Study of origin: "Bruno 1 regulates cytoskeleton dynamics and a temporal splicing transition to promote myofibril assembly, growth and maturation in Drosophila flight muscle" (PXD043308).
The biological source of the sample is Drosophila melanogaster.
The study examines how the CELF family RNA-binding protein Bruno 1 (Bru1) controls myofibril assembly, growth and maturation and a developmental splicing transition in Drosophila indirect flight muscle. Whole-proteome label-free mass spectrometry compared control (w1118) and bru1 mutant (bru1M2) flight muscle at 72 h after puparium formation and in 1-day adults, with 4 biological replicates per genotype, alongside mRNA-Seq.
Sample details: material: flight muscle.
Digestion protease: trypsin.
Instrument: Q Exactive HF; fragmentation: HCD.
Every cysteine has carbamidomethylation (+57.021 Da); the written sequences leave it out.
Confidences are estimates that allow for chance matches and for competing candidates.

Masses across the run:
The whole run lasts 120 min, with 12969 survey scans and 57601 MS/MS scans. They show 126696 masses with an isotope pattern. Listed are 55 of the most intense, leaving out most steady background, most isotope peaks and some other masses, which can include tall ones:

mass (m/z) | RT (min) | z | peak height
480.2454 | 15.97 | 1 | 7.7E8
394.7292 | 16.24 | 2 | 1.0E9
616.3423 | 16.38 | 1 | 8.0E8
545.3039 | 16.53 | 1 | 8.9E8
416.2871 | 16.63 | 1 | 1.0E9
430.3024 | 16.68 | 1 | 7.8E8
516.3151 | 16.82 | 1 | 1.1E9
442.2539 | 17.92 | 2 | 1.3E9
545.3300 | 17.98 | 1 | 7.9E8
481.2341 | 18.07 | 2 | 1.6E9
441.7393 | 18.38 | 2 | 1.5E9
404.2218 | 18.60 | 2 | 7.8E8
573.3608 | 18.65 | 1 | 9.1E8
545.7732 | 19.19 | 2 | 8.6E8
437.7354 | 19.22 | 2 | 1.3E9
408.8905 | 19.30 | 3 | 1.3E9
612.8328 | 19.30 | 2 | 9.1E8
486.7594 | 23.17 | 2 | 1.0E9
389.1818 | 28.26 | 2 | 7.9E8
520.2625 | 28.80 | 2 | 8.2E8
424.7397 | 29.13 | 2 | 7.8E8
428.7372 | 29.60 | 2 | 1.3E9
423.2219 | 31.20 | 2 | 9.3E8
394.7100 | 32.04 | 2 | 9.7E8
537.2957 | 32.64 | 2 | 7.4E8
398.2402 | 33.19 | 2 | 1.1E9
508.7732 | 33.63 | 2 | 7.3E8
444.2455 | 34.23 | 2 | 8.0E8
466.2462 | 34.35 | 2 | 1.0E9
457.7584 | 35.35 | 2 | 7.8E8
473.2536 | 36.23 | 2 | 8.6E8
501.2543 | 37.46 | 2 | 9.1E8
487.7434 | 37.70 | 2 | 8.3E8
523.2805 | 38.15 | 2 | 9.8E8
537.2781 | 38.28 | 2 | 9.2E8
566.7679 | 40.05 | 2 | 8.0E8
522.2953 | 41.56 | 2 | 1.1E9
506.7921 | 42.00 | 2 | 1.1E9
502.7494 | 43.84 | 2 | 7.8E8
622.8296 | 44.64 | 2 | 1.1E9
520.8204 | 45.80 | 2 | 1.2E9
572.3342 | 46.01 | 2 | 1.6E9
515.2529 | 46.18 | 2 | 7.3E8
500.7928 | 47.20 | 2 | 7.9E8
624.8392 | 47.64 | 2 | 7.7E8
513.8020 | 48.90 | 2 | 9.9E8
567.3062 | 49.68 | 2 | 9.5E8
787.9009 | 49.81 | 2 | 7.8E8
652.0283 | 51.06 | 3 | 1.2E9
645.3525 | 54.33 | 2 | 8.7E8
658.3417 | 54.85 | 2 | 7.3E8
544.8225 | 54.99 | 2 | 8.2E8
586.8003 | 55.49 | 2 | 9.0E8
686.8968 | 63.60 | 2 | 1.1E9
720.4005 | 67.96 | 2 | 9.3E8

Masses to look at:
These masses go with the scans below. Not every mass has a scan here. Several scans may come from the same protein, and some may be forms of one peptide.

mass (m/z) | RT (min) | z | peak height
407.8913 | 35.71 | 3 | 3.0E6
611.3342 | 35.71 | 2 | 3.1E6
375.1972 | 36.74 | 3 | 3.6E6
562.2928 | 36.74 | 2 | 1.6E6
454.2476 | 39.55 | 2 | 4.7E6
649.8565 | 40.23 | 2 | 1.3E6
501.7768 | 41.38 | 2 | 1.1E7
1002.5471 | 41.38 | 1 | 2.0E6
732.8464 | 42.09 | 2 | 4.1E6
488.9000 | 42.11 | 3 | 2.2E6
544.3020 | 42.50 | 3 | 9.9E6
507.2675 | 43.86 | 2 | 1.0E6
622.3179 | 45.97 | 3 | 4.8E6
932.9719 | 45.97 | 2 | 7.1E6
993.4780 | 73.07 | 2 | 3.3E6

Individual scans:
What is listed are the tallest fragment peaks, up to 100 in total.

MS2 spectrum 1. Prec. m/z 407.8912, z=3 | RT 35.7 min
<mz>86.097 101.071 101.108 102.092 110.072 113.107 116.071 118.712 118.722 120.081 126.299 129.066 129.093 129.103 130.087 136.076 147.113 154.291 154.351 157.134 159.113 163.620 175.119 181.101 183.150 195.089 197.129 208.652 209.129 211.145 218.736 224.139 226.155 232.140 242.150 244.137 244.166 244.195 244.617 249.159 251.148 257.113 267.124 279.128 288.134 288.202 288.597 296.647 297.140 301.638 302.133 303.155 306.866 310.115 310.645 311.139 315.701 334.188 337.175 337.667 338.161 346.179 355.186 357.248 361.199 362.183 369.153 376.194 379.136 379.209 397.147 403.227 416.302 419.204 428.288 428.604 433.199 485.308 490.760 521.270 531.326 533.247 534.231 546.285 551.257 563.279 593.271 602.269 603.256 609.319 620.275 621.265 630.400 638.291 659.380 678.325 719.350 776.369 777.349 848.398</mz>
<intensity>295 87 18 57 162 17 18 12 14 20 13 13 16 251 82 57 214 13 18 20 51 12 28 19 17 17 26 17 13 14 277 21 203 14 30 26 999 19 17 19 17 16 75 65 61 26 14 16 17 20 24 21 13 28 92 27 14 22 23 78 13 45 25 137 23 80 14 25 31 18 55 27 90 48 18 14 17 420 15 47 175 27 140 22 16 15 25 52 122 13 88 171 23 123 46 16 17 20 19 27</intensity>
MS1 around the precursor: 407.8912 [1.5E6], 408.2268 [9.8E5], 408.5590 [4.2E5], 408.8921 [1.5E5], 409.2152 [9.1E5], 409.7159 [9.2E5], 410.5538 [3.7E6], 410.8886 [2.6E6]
Fragment matches: 147.113 [y1], 244.166 [y2], 357.248 [y3], 428.288 [y4], 485.308 [y5], 490.760 [y10++], 242.150 [b2], 379.209 [b3], 551.257 [b5], 638.291 [b6], 129.103 [y1-H2O], 130.087 [y1-NH3], 226.155 [y2-H2O], 224.139 [b2-H2O], 361.199 [b3-H2O], 362.183 [b3-NH3], 181.101 [b3-H2O++], 419.204 [b4-NH3], 533.247 [b5-H2O], 534.231 [b5-NH3], 267.124 [b5-H2O++], 620.275 [b6-H2O], 621.265 [b6-NH3], 310.645 [b6-H2O++], 311.139 [b6-NH3++], 719.350 [b7-H2O], 776.369 [b8-H2O], 777.349 [b8-NH3], 101.071 [a1], 129.066 [internal-GA], 183.150 [internal-LP-CO], 195.089 [internal-HG], 211.145 [internal-LP], 251.148 [internal-LH], 302.133 [internal-DSV], 310.115 [internal-HGD], 397.147 [internal-HGDS], 86.097 [Imm-L/I], 101.108 [Imm-K], 110.072 [Imm-H]
Match: QLHGDSVGALPK, high

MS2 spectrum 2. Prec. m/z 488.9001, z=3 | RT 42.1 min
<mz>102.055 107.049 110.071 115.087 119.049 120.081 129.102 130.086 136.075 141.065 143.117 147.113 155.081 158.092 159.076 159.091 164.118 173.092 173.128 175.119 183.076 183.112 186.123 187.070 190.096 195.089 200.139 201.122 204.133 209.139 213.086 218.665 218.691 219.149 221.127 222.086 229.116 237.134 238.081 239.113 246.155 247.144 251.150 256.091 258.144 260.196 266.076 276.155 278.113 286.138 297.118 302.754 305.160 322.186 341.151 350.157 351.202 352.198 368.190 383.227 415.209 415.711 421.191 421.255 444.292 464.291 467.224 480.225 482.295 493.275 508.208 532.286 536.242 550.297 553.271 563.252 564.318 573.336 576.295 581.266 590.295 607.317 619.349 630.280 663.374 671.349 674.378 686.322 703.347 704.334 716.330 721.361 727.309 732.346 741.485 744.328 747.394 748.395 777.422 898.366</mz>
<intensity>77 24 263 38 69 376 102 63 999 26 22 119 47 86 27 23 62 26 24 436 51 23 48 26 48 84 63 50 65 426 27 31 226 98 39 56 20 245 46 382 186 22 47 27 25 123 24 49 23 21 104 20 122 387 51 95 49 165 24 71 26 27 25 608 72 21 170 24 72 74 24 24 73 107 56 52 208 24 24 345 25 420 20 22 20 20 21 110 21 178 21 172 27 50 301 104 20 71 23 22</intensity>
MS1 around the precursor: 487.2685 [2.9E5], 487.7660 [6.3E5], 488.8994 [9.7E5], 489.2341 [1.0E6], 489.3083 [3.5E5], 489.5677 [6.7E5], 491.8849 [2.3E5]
Fragment matches: 175.119 [y1], 322.186 [y2], 421.255 [y3], 550.297 [y4], 607.317 [y5], 721.361 [y6], 239.113 [b2], 352.198 [b3], 467.224 [b4], 581.266 [b5], 744.328 [b6], 158.092 [y1-NH3], 305.160 [y2-NH3], 532.286 [y4-H2O], 590.295 [y5-NH3], 703.347 [y6-H2O], 704.334 [y6-NH3], 563.252 [b5-H2O], 727.309 [b6-NH3], 898.366 [b8-NH3], 553.271 [a5], 716.330 [a6], 159.076 [internal-GE-CO], 187.070 [internal-GE], 201.122 [internal-LD-CO], 219.149 [internal-VF-CO], 229.116 [internal-LD], 247.144 [internal-VF], 251.150 [internal-HL], 278.113 [internal-NY], 286.138 [internal-GEV], 102.055 [Imm-E], 110.071 [Imm-H], 120.081 [Imm-F], 136.075 [Imm-Y]
Match: THLDNYNGEVFR, high

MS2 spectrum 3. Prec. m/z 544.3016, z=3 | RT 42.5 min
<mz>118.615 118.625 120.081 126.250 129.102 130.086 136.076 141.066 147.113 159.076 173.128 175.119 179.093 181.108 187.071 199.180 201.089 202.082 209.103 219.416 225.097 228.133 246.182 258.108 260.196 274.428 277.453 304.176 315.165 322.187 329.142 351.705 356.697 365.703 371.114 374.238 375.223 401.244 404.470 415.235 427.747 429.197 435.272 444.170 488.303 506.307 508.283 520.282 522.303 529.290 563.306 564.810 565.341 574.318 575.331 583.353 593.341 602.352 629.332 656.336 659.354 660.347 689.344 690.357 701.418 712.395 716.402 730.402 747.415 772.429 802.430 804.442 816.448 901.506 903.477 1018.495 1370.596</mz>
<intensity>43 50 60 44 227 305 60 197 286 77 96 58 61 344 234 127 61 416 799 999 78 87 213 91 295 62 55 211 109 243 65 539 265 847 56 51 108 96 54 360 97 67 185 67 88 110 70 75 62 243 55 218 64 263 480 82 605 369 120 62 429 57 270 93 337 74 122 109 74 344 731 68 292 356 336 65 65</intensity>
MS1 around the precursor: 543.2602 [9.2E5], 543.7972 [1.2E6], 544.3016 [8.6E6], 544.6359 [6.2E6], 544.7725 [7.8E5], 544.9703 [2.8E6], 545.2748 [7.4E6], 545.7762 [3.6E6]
Fragment matches: 147.113 [y1], 246.182 [y2], 374.238 [y3], 574.318 [y5], 689.344 [y6], 802.430 [y7], 901.506 [y8], 563.306 [y10++], 747.415 [y14++], 209.103 [b2], 322.187 [b3], 435.272 [b4], 506.307 [b5], 593.341 [b6], 730.402 [b7], 365.703 [b7++], 415.235 [b8++], 529.290 [b10++], 564.810 [b11++], 629.332 [b12++], 129.102 [y1-H2O], 130.086 [y1-NH3], 304.176 [b3-H2O], 488.303 [b5-H2O], 575.331 [b6-H2O], 712.395 [b7-H2O], 356.697 [b7-H2O++], 520.282 [b10-H2O++], 181.108 [a2], 565.341 [a6], 141.066 [internal-AS-H2O], 159.076 [internal-AS], 201.089 [internal-AE], 225.097 [internal-SH], 228.133 [internal-QV], 258.108 [internal-EQ], 429.197 [internal-LDAE], 444.170 [internal-DAEQ]
Match: HAILASHVLDAEQVK, high
Apparently also in the isolation window: ADSDVNIDLK, charge 2, m/z 545.27; its peaks: 187.071 [b2], 260.196 [y2], 375.223 [y3], 602.352 [y5], 701.418 [y6], 816.448 [y7], 903.477 [y8]

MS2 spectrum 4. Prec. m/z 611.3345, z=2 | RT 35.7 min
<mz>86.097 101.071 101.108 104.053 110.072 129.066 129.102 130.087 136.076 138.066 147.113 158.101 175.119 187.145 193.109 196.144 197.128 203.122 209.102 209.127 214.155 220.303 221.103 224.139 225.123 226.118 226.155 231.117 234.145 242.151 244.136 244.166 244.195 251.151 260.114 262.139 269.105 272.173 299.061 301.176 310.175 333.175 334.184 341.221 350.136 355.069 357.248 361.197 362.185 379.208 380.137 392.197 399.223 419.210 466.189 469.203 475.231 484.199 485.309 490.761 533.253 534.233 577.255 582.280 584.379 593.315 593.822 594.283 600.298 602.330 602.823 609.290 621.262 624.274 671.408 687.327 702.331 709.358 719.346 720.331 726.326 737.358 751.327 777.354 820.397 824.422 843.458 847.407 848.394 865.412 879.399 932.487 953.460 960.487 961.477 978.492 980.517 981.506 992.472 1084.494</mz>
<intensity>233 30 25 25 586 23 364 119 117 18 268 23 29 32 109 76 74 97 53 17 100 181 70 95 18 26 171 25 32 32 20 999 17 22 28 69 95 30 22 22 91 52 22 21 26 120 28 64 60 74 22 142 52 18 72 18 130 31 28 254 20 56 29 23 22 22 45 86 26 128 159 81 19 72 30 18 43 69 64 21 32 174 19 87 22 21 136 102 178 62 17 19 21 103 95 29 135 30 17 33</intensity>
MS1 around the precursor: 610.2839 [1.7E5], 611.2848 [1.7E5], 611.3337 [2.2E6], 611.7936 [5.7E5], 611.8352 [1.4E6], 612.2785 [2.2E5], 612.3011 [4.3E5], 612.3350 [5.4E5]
The same neutral mass as scan 1, in a different charge state and at about the same time. Shared peaks include scan 1's b2, b3, y1, y2, y3, y5 and y10++.
Fragment matches: 147.113 [y1], 244.166 [y2], 357.248 [y3], 485.309 [y5], 584.379 [y6], 671.408 [y7], 843.458 [y9], 980.517 [y10], 490.761 [y10++], 242.151 [b2], 379.208 [b3], 737.358 [b7], 865.412 [b9], 978.492 [b10], 129.102 [y1-H2O], 130.087 [y1-NH3], 226.155 [y2-H2O], 224.139 [b2-H2O], 225.123 [b2-NH3], 361.197 [b3-H2O], 362.185 [b3-NH3], 419.210 [b4-NH3], 533.253 [b5-H2O], 534.233 [b5-NH3], 621.262 [b6-NH3], 719.346 [b7-H2O], 720.331 [b7-NH3], 777.354 [b8-NH3], 847.407 [b9-H2O], 848.394 [b9-NH3], 960.487 [b10-H2O], 961.477 [b10-NH3], 101.071 [a1], 214.155 [a2], 709.358 [a7], 602.330 [prec-H2O++], 602.823 [prec-NH3++], 129.066 [internal-GA], 251.151 [internal-LH], 341.221 [internal-VGAL], 86.097 [Imm-L/I], 101.108 [Imm-K], 110.072 [Imm-H]
Match: QLHGDSVGALPK, high

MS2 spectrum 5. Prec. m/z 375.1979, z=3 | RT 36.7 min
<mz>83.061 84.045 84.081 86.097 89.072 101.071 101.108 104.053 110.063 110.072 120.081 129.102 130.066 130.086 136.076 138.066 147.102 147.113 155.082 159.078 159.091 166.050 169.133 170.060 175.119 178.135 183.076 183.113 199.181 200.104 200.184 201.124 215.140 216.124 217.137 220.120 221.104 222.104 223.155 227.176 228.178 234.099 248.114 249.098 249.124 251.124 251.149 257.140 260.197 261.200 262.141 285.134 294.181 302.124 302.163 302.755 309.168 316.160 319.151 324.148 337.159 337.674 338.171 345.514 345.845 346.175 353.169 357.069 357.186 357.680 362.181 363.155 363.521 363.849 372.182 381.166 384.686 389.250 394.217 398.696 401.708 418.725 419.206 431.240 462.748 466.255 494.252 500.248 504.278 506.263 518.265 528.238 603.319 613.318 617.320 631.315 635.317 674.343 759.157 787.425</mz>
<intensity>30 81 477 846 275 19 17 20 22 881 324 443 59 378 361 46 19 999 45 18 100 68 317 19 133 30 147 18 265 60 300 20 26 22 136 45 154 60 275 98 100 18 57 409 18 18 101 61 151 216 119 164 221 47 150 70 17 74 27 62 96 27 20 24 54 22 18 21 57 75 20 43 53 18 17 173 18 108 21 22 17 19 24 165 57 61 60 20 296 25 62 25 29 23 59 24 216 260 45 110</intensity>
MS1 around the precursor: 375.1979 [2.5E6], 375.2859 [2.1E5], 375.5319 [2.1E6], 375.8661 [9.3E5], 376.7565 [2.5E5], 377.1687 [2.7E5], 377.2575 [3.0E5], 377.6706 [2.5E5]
Fragment matches: 147.113 [y1], 294.181 [y2], 431.240 [y3], 216.124 [y3++], 617.320 [y4], 309.168 [y4++], 674.343 [y5], 337.674 [y5++], 787.425 [y6], 394.217 [y6++], 462.748 [y7++], 200.104 [b2], 337.159 [b3], 129.102 [y1-H2O], 130.086 [y1-NH3], 518.265 [y8-NH3++], 183.076 [b2-NH3], 319.151 [b3-H2O], 338.171 [b6-H2O++], 381.166 [internal-GWH], 494.252 [internal-HIGW], 528.238 [internal-GWHF], 84.045 [Imm-Q-NH3], 84.081 [Imm-K-NH3], 86.097 [Imm-L/I], 101.071 [Imm-Q], 101.108 [Imm-K], 110.072 [Imm-H], 120.081 [Imm-F], 159.091 [Imm-W]
Match: AQHIGWHFK, high

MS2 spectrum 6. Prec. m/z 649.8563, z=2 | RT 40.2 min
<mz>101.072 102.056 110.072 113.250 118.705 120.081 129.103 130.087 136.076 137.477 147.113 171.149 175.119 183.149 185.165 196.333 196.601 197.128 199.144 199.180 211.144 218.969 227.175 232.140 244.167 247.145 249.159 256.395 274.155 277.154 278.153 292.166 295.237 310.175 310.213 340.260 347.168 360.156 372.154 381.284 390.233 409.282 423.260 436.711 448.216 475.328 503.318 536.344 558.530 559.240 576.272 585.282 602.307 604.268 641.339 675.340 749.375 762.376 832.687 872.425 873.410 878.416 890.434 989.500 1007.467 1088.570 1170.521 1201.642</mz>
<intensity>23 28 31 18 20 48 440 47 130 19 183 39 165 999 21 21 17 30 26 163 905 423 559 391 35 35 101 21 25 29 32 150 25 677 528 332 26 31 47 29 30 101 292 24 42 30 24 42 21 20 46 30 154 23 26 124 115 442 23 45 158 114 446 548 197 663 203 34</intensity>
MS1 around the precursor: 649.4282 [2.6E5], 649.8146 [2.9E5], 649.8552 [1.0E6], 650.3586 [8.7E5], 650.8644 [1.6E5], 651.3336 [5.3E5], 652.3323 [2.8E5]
Fragment matches: 175.119 [y1], 232.140 [y2], 347.168 [y3], 448.216 [y4], 576.272 [y5], 675.340 [y6], 762.376 [y7], 890.434 [y8], 989.500 [y9], 1088.570 [y10], 211.144 [b2], 310.213 [b3], 409.282 [b4], 872.425 [y8-H2O], 873.410 [y8-NH3], 436.711 [y8-H2O++], 183.149 [a2], 381.284 [a4], 641.339 [prec-NH3++], 171.149 [internal-VV-CO], 199.144 [internal-VV], 101.072 [Imm-Q]
Match: PIVVQSVQTDGR, high

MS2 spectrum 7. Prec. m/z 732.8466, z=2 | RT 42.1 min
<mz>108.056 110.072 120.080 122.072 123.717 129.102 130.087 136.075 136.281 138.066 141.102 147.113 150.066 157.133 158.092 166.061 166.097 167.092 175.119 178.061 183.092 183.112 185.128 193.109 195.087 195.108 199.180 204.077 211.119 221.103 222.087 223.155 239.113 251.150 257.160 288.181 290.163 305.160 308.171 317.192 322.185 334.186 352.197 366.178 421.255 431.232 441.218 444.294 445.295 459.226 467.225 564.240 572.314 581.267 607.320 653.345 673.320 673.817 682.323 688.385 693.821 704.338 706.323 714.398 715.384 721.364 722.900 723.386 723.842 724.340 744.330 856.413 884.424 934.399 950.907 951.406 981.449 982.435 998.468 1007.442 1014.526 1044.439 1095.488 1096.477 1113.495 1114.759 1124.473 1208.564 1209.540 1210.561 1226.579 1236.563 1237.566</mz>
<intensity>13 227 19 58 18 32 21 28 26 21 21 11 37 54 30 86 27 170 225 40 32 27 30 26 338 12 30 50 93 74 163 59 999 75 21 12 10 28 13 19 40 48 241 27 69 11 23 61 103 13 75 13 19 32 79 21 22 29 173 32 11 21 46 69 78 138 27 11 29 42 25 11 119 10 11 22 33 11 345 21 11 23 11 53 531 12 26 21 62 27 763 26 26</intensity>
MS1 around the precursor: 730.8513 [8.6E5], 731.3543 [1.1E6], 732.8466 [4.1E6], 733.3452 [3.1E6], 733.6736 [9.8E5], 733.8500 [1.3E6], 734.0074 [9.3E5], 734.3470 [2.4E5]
Same neutral mass as scan 2, in a different charge state and at about the same time. Recurring here: that scan's b4, b5, b6, y1, y2, y3, y5 and y6.
Fragment matches: 175.119 [y1], 322.185 [y2], 421.255 [y3], 607.320 [y5], 721.364 [y6], 884.424 [y7], 998.468 [y8], 1113.495 [y9], 1226.579 [y10], 682.323 [y11++], 239.113 [b2], 352.197 [b3], 467.225 [b4], 581.267 [b5], 744.330 [b6], 1044.439 [b9], 158.092 [y1-NH3], 305.160 [y2-NH3], 704.338 [y6-NH3], 981.449 [y8-NH3], 1095.488 [y9-H2O], 1096.477 [y9-NH3], 1208.564 [y10-H2O], 673.320 [y11-H2O++], 221.103 [b2-H2O], 334.186 [b3-H2O], 564.240 [b5-NH3], 211.119 [a2], 723.842 [prec-H2O++], 724.340 [prec-NH3++], 223.155 [internal-HL-CO], 251.150 [internal-HL], 366.178 [internal-HLD], 110.072 [Imm-H], 120.080 [Imm-F], 136.075 [Imm-Y], 673.817 [y11-H2O++ iso1]
Match: THLDNYNGEVFR, high

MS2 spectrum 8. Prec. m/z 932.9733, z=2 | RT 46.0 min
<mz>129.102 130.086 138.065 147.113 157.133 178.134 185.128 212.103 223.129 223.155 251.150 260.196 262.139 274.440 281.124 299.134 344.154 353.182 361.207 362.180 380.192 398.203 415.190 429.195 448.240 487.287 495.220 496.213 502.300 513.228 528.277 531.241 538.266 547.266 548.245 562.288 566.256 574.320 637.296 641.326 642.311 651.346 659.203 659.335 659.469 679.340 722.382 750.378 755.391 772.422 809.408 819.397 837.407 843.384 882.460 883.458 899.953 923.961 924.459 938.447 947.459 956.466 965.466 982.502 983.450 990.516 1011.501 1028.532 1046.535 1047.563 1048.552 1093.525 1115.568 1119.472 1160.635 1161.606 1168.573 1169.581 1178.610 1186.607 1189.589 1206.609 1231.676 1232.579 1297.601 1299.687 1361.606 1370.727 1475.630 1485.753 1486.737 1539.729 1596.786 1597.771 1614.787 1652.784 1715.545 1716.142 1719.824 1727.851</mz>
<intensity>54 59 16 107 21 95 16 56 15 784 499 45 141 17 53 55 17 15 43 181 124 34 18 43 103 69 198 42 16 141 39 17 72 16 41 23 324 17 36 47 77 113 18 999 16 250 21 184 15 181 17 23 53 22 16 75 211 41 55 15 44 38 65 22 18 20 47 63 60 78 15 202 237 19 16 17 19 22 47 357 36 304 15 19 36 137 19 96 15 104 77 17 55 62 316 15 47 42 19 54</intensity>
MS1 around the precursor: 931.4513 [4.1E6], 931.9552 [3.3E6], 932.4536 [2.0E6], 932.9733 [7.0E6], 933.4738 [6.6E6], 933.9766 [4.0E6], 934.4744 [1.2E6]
Fragment matches: 147.113 [y1], 262.139 [y2], 361.207 [y3], 448.240 [y4], 562.288 [y5], 659.335 [y6], 772.422 [y7], 1028.532 [y9], 1115.568 [y10], 1186.607 [y11], 1299.687 [y12], 1370.727 [y13], 1485.753 [y14], 1614.787 [y15], 251.150 [b2], 380.192 [b3], 495.220 [b4], 566.256 [b5], 679.340 [b6], 750.378 [b7], 837.407 [b8], 965.466 [b9], 1093.525 [b10], 547.266 [b10++], 1206.609 [b11], 129.102 [y1-H2O], 130.086 [y1-NH3], 641.326 [y6-H2O], 642.311 [y6-NH3], 755.391 [y7-NH3], 882.460 [y8-H2O], 883.458 [y8-NH3], 1011.501 [y9-NH3], 1169.581 [y11-NH3], 1596.786 [y15-H2O], 1597.771 [y15-NH3], 362.180 [b3-H2O], 548.245 [b5-H2O], 819.397 [b8-H2O], 947.459 [b9-H2O], 538.266 [b10-H2O++], 1189.589 [b11-NH3], 1486.737 [b14-H2O], 223.155 [a2], 651.346 [a6], 722.382 [a7], 1178.610 [a11], 923.961 [prec-H2O++], 924.459 [prec-NH3++], 157.133 [internal-AI-CO], 185.128 [internal-AI], 212.103 [internal-PN], 281.124 [internal-PNS-H2O], 299.134 [internal-PNS], 344.154 [internal-SQQ], 398.203 [internal-PNSV], 415.190 [internal-ASQQ], 429.195 [internal-IEDA], 513.228 [internal-PNSVD]
Match: HIEDAIASQQLPNSVDK, high

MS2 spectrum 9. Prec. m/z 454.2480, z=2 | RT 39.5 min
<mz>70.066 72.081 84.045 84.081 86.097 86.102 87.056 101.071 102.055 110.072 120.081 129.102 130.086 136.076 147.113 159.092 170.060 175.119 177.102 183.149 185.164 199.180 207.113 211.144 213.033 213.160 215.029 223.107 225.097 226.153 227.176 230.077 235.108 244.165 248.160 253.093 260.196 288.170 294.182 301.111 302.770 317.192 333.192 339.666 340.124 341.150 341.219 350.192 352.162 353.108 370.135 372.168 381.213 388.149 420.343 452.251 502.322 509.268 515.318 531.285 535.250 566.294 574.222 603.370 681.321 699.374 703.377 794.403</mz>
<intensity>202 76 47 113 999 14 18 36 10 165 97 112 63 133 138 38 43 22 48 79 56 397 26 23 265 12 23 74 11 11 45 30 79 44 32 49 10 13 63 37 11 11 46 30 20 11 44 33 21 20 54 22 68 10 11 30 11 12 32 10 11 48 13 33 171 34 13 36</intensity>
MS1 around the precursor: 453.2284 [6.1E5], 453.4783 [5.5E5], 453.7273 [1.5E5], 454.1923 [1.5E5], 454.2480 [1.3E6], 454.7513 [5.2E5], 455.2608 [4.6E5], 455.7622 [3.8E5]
Fragment matches: 147.113 [y1], 294.182 [y2], 381.213 [y3], 452.251 [y4], 566.294 [y5], 681.321 [y6], 794.403 [y7], 227.176 [b2], 129.102 [y1-H2O], 130.086 [y1-NH3], 509.268 [b5-H2O], 199.180 [a2], 207.113 [internal-SF-CO], 230.077 [internal-DN], 235.108 [internal-SF], 388.149 [internal-DNAS], 84.081 [Imm-K-NH3], 86.097 [Imm-L/I], 87.056 [Imm-N], 120.081 [Imm-F]
Match: LIDNASFK, high

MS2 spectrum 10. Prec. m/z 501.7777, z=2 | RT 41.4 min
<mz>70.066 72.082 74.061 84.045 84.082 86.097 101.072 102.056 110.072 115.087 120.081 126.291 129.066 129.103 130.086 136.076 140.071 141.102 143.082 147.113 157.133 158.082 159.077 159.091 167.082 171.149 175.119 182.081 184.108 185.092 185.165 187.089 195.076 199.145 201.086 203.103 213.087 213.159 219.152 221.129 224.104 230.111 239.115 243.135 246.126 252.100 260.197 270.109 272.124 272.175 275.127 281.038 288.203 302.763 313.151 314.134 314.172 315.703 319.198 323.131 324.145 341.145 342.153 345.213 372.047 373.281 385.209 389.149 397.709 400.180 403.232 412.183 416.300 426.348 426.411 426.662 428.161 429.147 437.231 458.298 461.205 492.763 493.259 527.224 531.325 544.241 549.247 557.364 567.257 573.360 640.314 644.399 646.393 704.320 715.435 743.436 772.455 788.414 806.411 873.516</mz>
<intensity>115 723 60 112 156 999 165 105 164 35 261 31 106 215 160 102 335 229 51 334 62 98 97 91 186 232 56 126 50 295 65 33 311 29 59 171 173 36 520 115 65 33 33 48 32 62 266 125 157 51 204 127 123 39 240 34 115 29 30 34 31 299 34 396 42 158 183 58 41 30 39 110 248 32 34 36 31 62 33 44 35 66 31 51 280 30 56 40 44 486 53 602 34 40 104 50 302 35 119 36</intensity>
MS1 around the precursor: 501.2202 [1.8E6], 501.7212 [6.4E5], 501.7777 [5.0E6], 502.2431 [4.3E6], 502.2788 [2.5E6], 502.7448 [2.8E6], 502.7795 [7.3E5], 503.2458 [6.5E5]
Fragment matches: 147.113 [y1], 260.197 [y2], 373.281 [y3], 573.360 [y5], 644.399 [y6], 715.435 [y7], 772.455 [y8], 129.103 [y1-H2O], 130.086 [y1-NH3], 213.087 [b2-H2O], 270.109 [b3-H2O], 341.145 [b4-H2O], 412.183 [b5-H2O], 102.056 [a1], 203.103 [a2], 493.259 [prec-NH3++], 272.124 [internal-AAE], 314.172 [internal-AEL], 385.209 [internal-AAEL], 74.061 [Imm-T], 84.045 [Imm-E-H2O], 84.082 [Imm-K-NH3], 86.097 [Imm-L/I]
Match: ETGAAAELLK, high

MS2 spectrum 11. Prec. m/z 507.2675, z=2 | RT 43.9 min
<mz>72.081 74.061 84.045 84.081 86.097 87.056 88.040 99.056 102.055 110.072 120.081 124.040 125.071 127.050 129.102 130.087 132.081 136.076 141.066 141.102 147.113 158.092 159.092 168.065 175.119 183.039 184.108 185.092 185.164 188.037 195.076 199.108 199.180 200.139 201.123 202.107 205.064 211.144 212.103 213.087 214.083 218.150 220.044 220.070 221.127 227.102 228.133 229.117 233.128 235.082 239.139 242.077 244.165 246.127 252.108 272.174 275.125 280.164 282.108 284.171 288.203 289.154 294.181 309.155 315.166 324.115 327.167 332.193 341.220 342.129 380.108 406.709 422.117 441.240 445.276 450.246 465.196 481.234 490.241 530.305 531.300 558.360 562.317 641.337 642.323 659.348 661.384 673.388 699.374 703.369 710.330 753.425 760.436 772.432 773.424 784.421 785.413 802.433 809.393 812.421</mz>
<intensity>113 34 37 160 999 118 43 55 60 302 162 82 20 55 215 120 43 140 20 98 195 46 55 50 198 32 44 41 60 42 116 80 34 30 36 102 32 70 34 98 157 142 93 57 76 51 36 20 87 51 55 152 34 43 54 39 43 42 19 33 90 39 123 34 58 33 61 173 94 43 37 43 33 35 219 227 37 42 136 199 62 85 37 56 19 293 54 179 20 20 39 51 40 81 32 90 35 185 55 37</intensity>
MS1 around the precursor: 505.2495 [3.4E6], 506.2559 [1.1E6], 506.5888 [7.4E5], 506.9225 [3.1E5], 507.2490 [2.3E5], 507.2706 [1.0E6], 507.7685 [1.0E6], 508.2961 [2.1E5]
Fragment matches: 147.113 [y1], 218.150 [y2], 332.193 [y3], 445.276 [y4], 558.360 [y5], 673.388 [y6], 802.433 [y7], 450.246 [y8++], 212.103 [b2], 129.102 [y1-H2O], 130.087 [y1-NH3], 200.139 [y2-H2O], 201.123 [y2-NH3], 315.166 [y3-NH3], 784.421 [y7-H2O], 441.240 [y8-H2O++], 195.076 [b2-NH3], 324.115 [b3-NH3], 87.056 [a1], 184.108 [a2], 341.220 [internal-LLN], 342.129 [internal-PED], 84.045 [Imm-E-H2O], 84.081 [Imm-K-NH3], 86.097 [Imm-L/I], 88.040 [Imm-D], 102.055 [Imm-E]
Match: NPEDLLNAK, high

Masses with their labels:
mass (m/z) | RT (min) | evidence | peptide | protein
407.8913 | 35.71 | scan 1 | QLHGDSVGALPK | mRpL37
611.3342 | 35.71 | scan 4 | QLHGDSVGALPK | mRpL37
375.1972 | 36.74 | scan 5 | AQHIGWHFK | mRpL37
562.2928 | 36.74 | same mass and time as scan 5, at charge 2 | AQHIGWHFK | mRpL37
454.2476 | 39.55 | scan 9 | LIDNASFK | mRpL37
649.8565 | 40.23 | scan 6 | PIVVQSVQTDGR | mRpL37
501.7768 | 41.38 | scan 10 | ETGAAAELLK | mRpL37
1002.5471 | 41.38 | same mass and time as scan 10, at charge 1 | ETGAAAELLK | mRpL37
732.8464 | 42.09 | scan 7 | THLDNYNGEVFR | mRpL37
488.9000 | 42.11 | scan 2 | THLDNYNGEVFR | mRpL37
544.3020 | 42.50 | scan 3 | HAILASHVLDAEQVK | mRpL37
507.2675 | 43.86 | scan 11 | NPEDLLNAK | mRpL37
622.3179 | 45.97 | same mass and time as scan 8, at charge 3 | HIEDAIASQQLPNSVDK | mRpL37
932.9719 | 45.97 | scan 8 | HIEDAIASQQLPNSVDK | mRpL37
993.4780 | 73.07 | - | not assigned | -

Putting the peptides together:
- Scans 1, 2, 3, 4, 5, 6, 7, 8, 9, 10 and 11: 9 peptides of Large ribosomal subunit protein mL37 (mRpL37, Q9VGW9). These scans cover residues 9-17, 30-39, 46-54, 115-131, 135-149, 200-207, 322-345 and 388-399 of its 408 residues.